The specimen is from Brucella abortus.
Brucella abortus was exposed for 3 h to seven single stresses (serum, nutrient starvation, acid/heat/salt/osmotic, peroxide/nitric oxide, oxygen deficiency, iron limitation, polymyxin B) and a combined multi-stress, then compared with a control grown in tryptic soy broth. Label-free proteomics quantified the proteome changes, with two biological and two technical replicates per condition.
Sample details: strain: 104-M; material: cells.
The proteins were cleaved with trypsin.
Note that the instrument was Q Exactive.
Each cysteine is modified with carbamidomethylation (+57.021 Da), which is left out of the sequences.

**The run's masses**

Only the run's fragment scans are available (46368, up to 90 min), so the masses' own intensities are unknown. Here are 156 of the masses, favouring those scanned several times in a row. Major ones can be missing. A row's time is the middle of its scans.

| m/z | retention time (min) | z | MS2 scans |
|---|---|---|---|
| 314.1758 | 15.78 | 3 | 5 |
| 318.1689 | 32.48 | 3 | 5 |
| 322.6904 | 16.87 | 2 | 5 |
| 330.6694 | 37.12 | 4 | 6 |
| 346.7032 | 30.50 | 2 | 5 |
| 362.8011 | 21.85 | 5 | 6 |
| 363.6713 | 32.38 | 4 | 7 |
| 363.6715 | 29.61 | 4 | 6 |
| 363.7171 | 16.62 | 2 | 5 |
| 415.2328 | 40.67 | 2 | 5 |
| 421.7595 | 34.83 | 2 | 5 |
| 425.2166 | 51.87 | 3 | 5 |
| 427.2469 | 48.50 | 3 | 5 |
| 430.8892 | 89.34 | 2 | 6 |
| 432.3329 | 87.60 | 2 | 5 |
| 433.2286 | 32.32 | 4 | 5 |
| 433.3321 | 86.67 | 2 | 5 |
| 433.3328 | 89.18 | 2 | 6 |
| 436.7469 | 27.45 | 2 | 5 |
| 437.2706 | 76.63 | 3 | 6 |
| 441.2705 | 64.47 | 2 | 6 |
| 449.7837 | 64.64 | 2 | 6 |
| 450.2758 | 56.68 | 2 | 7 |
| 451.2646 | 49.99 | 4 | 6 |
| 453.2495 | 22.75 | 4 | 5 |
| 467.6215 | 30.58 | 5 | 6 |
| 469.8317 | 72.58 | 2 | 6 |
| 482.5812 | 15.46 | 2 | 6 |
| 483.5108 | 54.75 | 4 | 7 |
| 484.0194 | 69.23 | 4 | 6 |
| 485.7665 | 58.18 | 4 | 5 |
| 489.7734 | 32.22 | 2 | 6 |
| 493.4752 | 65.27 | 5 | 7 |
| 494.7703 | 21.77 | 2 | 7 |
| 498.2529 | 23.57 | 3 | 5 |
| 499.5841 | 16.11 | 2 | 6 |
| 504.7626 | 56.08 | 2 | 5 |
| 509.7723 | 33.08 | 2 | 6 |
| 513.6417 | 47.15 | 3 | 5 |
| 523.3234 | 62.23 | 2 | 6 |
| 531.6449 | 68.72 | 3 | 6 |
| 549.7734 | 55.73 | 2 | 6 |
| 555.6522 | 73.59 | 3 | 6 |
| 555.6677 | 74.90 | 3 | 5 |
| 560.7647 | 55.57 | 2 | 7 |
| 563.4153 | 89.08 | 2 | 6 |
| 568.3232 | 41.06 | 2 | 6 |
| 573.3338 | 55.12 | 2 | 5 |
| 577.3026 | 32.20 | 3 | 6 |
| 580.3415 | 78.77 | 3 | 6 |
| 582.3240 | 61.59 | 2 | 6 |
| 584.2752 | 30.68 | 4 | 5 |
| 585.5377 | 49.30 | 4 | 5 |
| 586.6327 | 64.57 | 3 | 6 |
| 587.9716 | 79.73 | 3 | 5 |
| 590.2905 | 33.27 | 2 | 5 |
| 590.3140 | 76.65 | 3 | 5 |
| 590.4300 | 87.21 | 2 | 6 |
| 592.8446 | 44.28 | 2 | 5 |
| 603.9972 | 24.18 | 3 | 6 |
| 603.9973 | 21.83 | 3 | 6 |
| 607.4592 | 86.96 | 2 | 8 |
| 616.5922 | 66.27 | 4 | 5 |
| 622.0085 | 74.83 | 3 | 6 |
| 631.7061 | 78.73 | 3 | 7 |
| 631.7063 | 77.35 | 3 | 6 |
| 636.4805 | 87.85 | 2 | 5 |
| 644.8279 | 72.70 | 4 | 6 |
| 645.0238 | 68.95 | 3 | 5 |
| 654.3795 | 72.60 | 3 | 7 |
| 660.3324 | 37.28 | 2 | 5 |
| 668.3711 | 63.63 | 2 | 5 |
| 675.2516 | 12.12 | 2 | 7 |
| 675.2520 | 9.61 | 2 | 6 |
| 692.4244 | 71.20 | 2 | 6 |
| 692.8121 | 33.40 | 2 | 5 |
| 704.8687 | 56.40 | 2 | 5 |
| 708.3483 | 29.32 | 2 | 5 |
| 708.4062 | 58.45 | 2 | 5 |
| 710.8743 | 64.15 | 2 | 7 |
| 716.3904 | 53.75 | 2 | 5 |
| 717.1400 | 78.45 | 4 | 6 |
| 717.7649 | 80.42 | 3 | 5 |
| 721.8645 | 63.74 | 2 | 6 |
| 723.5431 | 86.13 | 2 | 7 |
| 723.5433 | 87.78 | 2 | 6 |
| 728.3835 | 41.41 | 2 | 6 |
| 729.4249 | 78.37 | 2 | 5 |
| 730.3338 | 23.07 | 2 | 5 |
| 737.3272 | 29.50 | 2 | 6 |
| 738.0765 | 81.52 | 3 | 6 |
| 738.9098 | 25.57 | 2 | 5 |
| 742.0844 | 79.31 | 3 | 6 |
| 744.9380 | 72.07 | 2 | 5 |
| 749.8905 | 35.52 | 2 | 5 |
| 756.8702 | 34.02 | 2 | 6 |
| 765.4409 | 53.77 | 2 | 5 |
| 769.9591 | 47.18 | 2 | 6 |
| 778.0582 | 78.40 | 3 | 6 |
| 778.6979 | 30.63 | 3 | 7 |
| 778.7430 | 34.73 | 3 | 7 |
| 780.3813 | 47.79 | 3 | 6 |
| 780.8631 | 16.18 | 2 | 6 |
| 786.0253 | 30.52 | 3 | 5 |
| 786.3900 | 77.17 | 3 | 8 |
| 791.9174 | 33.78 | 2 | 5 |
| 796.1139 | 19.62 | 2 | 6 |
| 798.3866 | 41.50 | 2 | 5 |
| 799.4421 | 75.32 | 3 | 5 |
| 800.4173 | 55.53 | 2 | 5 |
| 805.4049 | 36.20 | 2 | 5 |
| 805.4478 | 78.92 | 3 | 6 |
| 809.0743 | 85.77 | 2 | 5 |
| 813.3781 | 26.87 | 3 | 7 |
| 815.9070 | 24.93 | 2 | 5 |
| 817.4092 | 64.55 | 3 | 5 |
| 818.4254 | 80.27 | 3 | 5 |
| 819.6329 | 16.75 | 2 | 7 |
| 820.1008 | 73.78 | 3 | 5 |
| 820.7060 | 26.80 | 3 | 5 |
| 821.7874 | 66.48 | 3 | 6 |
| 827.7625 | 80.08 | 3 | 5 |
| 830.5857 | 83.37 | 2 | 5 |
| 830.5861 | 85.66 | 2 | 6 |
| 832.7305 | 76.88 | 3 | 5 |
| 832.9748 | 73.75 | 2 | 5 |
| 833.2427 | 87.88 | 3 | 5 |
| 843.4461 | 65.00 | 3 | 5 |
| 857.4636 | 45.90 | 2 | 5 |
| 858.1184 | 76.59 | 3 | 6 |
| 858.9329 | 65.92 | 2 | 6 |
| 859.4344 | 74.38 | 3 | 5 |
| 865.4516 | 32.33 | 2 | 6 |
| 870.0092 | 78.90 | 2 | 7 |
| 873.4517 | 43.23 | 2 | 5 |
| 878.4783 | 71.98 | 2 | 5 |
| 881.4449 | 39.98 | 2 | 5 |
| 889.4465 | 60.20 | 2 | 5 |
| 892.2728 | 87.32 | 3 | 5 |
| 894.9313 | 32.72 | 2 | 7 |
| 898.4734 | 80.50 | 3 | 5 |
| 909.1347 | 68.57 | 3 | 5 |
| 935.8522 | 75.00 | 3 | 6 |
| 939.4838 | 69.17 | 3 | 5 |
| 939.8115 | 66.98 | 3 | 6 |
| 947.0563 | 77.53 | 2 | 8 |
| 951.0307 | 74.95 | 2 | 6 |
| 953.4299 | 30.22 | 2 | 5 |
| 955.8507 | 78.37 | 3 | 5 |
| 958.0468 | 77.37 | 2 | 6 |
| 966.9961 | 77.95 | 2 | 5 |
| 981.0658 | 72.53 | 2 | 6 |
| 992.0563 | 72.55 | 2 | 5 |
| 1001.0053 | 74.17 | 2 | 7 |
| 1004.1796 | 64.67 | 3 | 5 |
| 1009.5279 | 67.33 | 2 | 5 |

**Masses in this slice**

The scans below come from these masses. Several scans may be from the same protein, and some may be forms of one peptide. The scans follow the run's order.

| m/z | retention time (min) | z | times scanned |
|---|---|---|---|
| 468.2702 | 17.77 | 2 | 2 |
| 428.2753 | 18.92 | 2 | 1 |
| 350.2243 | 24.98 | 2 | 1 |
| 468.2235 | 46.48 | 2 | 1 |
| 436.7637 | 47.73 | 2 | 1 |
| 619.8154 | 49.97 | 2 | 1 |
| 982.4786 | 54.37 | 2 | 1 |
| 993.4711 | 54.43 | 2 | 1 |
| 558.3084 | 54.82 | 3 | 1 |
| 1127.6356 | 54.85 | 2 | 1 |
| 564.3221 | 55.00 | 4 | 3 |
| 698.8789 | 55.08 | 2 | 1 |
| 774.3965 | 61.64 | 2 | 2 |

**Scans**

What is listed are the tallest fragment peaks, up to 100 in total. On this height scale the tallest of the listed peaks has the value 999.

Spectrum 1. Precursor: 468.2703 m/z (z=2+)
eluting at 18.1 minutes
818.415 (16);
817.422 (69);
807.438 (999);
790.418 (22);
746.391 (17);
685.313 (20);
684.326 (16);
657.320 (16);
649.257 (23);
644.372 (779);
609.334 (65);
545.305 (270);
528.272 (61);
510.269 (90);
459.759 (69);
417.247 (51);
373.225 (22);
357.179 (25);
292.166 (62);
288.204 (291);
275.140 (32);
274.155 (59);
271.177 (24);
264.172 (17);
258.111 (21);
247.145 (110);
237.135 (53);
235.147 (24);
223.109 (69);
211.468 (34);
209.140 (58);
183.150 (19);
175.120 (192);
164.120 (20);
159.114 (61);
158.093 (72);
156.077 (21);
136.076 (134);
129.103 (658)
Candidate sequences:
1. KYVQELR | 0.99
Peak assignments:
imm(Y)	136.076
y1-NH3	158.093
y1	175.120
int(QE)	258.111
a2	264.172
y2-NH3	271.177
b2-H2O	274.155
b2-NH3	275.140
y2	288.204
b2	292.166
int(VQE)	357.179
b3-H2O	373.225
y3	417.247
parent-NH3++	459.759
y4	545.305
y5	644.372
y6-NH3	790.418
y6	807.438

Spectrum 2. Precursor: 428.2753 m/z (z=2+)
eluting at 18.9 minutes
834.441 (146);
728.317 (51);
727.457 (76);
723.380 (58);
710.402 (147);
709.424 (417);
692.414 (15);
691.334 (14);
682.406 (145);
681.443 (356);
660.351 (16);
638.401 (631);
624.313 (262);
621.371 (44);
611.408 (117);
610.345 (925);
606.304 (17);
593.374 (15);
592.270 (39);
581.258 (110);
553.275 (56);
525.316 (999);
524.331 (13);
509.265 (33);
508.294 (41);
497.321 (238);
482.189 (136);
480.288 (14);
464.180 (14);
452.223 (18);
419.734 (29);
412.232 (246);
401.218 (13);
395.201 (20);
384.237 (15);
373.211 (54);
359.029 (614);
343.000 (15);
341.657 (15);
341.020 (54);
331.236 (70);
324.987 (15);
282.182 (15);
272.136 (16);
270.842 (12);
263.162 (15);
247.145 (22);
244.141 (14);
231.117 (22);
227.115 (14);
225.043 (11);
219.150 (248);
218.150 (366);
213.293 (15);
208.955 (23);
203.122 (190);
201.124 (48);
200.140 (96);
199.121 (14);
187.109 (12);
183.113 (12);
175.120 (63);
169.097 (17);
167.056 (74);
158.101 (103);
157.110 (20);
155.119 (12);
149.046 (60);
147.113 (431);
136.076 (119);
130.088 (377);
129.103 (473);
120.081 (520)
Candidate sequences:
1. RSPALLAK | 0.99
Peak assignments:
y1-H2O	129.103
y1-NH3	130.088
y1	147.113
int(PA)	169.097
y2-H2O	200.140
y2-NH3	201.124
y2	218.150
b2-NH3	227.115
b2	244.141
b5++	263.162
int(PAL)	282.182
y3	331.236
a4	384.237
b4-NH3	395.201
b4	412.232
a5	497.321
b5-NH3	508.294
b5	525.316
b6-NH3	621.371
b6	638.401
b7-NH3	692.414
Apparently also in the isolation window: MVATYNR [z=2] - y1 175.120, b2 231.117, y3 452.223, y4 553.275, y5 624.313, y6 723.380

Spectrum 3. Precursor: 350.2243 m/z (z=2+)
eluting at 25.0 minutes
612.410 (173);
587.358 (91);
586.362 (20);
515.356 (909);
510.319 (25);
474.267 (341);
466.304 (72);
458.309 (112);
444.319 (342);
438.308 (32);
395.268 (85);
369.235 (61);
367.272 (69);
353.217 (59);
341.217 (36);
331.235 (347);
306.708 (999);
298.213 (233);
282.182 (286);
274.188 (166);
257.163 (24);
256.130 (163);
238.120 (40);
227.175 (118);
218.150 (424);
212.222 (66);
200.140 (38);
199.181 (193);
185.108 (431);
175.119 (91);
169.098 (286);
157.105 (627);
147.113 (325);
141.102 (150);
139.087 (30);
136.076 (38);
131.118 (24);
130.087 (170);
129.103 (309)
Compared with scan 2, the neutral mass is about 156.10 Da lighter. Shared peaks include that scan's y1, y2 and y3. Shifted by that mass: scan 2's b4 to 256.130 (b3 here).
Candidate sequences:
1. SPALLAK | 0.99
Peak assignments:
y1-H2O	129.103
y1-NH3	130.087
int(PA-CO)	141.102
y1	147.113
int(PA)	169.098
int(LL-CO)	199.181
y2-H2O	200.140
y2	218.150
int(LL)	227.175
b3-H2O	238.120
b3	256.130
int(PAL)	282.182
int(ALL)	298.213
y6++	306.708
y3	331.235
parent-H2O++	341.217
int(PALL)	395.268
y4	444.319
int(PALLA)	466.304
y5	515.356
y6	612.410

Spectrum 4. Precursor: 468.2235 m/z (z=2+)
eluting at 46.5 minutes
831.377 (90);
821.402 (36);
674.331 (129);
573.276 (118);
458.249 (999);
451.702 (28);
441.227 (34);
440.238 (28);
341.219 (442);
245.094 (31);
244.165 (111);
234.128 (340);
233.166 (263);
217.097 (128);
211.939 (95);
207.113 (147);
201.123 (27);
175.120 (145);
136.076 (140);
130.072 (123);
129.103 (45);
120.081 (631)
Candidate sequences:
1. NFTDPWR | 0.99
Peak assignments:
imm(F)	120.081
y1	175.120
a2	234.128
b2-NH3	245.094
y3-H2O	440.238
y3-NH3	441.227
y3	458.249
y4	573.276
y5	674.331
y6	821.402

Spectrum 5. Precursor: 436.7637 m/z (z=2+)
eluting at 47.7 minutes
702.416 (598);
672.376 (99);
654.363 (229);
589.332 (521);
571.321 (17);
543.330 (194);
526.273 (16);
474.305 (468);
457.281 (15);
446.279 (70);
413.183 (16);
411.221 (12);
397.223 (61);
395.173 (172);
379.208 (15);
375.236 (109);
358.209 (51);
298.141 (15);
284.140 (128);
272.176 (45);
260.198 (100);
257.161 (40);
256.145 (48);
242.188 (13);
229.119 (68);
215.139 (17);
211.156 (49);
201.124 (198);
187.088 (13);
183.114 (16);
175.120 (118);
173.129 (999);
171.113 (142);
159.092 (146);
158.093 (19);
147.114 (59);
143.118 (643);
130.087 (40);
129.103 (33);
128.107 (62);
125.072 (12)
Candidate sequences:
1. GILDVTVR | 0.99
Peak assignments:
a2	143.118
y1-NH3	158.093
b2	171.113
int(VT-CO)	173.129
y1	175.120
int(VT-H2O)	183.114
int(VT)	201.124
int(LD)	229.119
y2-NH3	257.161
y3-NH3	358.209
y3	375.236
y4-NH3	457.281
y4	474.305
y5-H2O	571.321
y5	589.332
y6	702.416

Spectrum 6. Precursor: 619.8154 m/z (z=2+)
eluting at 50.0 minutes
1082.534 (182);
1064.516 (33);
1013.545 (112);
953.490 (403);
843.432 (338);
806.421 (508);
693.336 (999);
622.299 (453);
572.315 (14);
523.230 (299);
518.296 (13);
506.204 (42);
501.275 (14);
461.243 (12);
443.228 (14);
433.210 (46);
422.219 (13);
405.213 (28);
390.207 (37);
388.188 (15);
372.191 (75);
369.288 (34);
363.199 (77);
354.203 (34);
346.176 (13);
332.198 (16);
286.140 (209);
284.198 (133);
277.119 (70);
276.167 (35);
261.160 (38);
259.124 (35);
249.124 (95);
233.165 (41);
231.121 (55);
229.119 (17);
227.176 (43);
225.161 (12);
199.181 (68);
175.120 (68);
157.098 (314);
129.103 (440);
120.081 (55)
Candidate sequences:
1. GVEFLAVCSTR | 0.99
Peak assignments:
imm(F)	120.081
a2	129.103
b2	157.098
y1	175.120
int(VE)	229.119
int(FL-CO)	233.165
int(EF-CO)	249.124
int(FL)	261.160
y2	276.167
int(EF)	277.119
int(LAV)	284.198
b3	286.140
int(FLA)	332.198
y3-NH3	346.176
y3	363.199
a4	405.213
b4	433.210
int(EFLA)	461.243
y4-NH3	506.204
y4	523.230
y5	622.299
y6	693.336
y7	806.421
y8	953.490
b10	1064.516
y9	1082.534

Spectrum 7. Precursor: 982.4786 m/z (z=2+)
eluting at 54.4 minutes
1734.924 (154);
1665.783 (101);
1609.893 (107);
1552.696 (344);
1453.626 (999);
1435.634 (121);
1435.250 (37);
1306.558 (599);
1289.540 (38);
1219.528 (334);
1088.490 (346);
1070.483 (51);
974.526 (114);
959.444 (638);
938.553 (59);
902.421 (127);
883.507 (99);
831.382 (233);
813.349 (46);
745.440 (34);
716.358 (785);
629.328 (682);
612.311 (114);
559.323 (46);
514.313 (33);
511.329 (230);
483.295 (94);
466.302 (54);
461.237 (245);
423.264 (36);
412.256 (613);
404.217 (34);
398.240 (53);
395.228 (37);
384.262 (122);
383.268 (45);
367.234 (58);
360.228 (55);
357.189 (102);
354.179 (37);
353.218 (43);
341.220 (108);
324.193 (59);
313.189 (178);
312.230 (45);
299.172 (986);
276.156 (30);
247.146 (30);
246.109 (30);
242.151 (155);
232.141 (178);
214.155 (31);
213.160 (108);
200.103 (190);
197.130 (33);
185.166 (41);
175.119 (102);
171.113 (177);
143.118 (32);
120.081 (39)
Candidate sequences:
1. VAQLVFSMEGADSPAGQEK | 0.99
Peak assignments:
imm(F)	120.081
a2	143.118
b2	171.113
int(LV-CO)	185.166
int(AQ)	200.103
int(LV)	213.160
int(QL-CO)	214.155
int(QL)	242.151
int(VF)	247.146
y2	276.156
b3	299.172
int(AQL)	313.189
int(QLV)	341.220
int(PAGQ)	354.179
int(LVF)	360.228
a4	384.262
b4-NH3	395.228
y3	404.217
b4	412.256
y4	461.237
b5	511.329
y6	629.328
y7	716.358
y8	831.382
y9	902.421
y10	959.444
y11-H2O	1070.483
y11	1088.490
y12	1219.528
y13-NH3	1289.540
y13	1306.558
y14-H2O	1435.634
y14	1453.626
y15	1552.696
y16	1665.783

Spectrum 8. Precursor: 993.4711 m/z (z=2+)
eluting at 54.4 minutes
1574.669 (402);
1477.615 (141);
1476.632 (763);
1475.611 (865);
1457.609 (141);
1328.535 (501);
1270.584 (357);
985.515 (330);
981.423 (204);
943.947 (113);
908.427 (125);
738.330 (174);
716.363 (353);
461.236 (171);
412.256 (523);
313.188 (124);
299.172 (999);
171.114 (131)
Compared with scan 7, the neutral mass is about 21.98 Da heavier. The peaks in common include scan 7's b2, b3, b4, y4 and y7. Shifted by that mass: that scan's y10 to 981.423, y13 to 1328.535, y14 to 1475.611, y15 to 1574.669.
Candidate sequences:
1. VAQLVFSMEGADSPAGQEK plus a sodium ion in place of a proton (+21.982 Da), site not determined | 0.90
Peak assignments:
b2	171.114
b3	299.172
int(AQL)	313.188
b4	412.256
y4	461.236
y7	716.363
y17++	908.427
y18++	943.947
y10	981.423
b12	1270.584
y13	1328.535
y14-H2O	1457.609
y14	1475.611
y15	1574.669

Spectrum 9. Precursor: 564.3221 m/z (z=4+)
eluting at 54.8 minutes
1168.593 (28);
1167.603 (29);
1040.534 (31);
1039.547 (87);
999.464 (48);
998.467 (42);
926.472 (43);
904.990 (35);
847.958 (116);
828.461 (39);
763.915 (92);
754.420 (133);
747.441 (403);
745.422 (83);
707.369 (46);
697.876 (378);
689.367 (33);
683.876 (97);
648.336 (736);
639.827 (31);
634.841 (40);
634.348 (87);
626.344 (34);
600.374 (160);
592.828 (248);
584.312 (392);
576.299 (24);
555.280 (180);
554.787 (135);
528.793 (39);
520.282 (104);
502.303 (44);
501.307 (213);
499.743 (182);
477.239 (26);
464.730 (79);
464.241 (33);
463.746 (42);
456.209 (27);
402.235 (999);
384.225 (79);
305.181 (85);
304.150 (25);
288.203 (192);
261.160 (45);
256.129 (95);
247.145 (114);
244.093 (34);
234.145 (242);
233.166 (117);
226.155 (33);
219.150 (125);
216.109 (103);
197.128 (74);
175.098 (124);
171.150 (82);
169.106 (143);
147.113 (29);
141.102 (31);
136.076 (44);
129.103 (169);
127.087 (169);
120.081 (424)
Candidate sequences:
1. KPVATEYHLQQVIFVVPASK | 0.99
Peak assignments:
imm(F)	120.081
y1-H2O	129.103
imm(Y)	136.076
y1	147.113
int(PV)	197.128
int(FV-CO)	219.150
b2	226.155
int(IF-CO)	233.166
y2	234.145
int(FV)	247.145
int(PAS)	256.129
int(IF)	261.160
y3	305.181
y4-H2O	384.225
y4	402.235
b8++	463.746
y5	501.307
b9++	520.282
b10++	584.312
y6	600.374
b6	626.344
b11-NH3++	639.827
b11++	648.336
b12-NH3++	689.367
b12++	697.876
b13-H2O++	745.422
y7	747.441
b13++	754.420
b8	926.472
b9	1039.547
b10	1167.603

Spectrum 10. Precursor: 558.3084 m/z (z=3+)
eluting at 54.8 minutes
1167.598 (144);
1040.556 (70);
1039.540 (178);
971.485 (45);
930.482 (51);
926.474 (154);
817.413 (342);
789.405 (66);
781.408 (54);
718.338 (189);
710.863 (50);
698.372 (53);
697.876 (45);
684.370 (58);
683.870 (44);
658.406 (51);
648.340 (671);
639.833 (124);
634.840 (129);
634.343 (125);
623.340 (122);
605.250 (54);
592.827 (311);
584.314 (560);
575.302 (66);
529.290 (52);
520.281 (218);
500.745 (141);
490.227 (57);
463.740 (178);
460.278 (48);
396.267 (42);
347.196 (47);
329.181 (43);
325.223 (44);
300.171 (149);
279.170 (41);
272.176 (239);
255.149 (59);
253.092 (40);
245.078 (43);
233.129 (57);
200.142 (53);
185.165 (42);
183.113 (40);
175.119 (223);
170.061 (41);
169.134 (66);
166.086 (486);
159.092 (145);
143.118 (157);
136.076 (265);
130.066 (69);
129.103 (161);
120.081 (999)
Against scan 9, the neutral mass is about 581.36 Da lighter. Shared peaks include scan 9's b8, b8++, b9++, b10++, b11++ and b12++. Moved by the same mass: scan 9's y7 to 166.086 (y1 here).
Candidate sequences:
1. KPVATEYHLQQVIF | 0.99
Peak assignments:
imm(F)	120.081
imm(Y)	136.076
y1	166.086
y2	279.170
b3	325.223
b4	396.267
b8++	463.740
b9++	520.281
b10-H2O++	575.302
b10++	584.314
b11-NH3++	639.833
b11++	648.340
b12++	697.876
b12++ iso1	698.372
b7	789.405
b8	926.474

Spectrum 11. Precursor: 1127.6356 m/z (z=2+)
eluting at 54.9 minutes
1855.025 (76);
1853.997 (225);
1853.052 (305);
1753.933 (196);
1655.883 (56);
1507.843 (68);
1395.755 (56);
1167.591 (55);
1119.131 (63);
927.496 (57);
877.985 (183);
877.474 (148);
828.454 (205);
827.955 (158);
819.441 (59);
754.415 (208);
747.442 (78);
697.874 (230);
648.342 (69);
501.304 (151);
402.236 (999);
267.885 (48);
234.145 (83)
Same neutral mass as scan 9, in a different charge state and at about the same time. The peaks in common include scan 9's b11++, b12++, b13++, y2, y4, y5 and y7.
Candidate sequences:
1. KPVATEYHLQQVIFVVPASK | 0.90
Peak assignments:
y2	234.145
y4	402.236
y5	501.304
b11++	648.342
b12++	697.874
y7	747.442
b13++	754.415
b14-NH3++	819.441
b14++	827.955
b14++ iso1	828.454
b15++	877.474
parent-NH3++	1119.131
b13	1507.843
b16	1853.052

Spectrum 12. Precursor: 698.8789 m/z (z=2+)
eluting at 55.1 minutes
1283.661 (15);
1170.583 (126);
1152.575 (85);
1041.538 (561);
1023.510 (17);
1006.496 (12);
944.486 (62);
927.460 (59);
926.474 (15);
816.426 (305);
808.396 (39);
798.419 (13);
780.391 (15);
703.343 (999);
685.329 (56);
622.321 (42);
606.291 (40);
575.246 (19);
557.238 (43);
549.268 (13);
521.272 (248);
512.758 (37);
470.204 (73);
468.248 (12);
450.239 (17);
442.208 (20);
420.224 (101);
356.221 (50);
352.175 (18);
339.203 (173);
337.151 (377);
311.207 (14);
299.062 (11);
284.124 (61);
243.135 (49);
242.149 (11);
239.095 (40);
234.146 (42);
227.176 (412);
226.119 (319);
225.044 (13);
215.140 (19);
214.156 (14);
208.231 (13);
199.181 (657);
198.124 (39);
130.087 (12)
Candidate sequences:
1. IIEPQLPGEWSK | 0.99
Peak assignments:
y1-NH3	130.087
int(PQ-CO)	198.124
a2	199.181
int(QL-CO)	214.156
int(IE-CO)	215.140
int(PQ)	226.119
b2	227.176
y2	234.146
int(QL)	242.149
int(IE)	243.135
int(PGE)	284.124
int(PQL)	339.203
y6++	352.175
b3	356.221
y3	420.224
int(IEPQ)	468.248
int(PGEW)	470.204
y9-NH3++	512.758
y9++	521.272
y4	549.268
int(PGEWS)	557.238
y5	606.291
int(PQLPGE)	622.321
y6-H2O	685.329
y6	703.343
y7-H2O	798.419
y7	816.426
y8-H2O	926.474
y8-NH3	927.460
y8	944.486
y9	1041.538
y10-H2O	1152.575
y10	1170.583
y11	1283.661

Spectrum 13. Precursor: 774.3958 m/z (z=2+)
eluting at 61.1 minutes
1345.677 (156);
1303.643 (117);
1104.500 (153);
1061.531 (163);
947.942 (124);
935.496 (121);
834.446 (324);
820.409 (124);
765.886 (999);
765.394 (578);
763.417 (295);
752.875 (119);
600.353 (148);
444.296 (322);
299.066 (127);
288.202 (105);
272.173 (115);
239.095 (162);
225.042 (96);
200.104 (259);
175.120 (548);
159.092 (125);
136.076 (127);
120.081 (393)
Candidate sequences: no peptide assigned

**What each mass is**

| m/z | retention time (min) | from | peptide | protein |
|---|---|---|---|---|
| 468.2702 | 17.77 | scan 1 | KYVQELR | Peptidyl-prolyl cis-trans isomerase, hypothetical (Q57E56) |
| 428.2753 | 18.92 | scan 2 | RSPALLAK | Peptidyl-prolyl cis-trans isomerase, hypothetical (Q57E56) |
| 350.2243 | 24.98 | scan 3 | SPALLAK | Peptidyl-prolyl cis-trans isomerase, hypothetical (Q57E56) |
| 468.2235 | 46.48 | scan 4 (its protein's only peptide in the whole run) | NFTDPWR | BruAb1_1078 (rests on one peptide) |
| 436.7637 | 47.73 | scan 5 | GILDVTVR | Peptidyl-prolyl cis-trans isomerase, hypothetical (Q57E56) |
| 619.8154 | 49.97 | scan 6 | GVEFLAVCSTR | Peptidyl-prolyl cis-trans isomerase, hypothetical (Q57E56) |
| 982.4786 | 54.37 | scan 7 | VAQLVFSMEGADSPAGQEK | Peptidyl-prolyl cis-trans isomerase, hypothetical (Q57E56) |
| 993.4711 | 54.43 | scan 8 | VAQLVFSMEGADSPAGQEK + a sodium ion in place of a proton (+21.982 Da) (site open) | Peptidyl-prolyl cis-trans isomerase, hypothetical (Q57E56) |
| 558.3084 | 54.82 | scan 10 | KPVATEYHLQQVIF | Peptidyl-prolyl cis-trans isomerase, hypothetical (Q57E56) |
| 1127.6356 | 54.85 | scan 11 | KPVATEYHLQQVIFVVPASK | Peptidyl-prolyl cis-trans isomerase, hypothetical (Q57E56) |
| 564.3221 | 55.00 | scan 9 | KPVATEYHLQQVIFVVPASK | Peptidyl-prolyl cis-trans isomerase, hypothetical (Q57E56) |
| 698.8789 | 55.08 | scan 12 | IIEPQLPGEWSK | Peptidyl-prolyl cis-trans isomerase, hypothetical (Q57E56) |
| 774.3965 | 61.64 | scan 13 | unknown | - |

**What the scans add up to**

- Scans 1, 2, 3, 5, 6, 7, 8, 9, 10, 11 and 12: 9 peptides of Peptidyl-prolyl cis-trans isomerase, hypothetical (BruAb1_0703, Q57E56). These scans cover residues 168-195, 219-226, 231-242, 261-271, 278-296 and 304-310 of its 318 residues.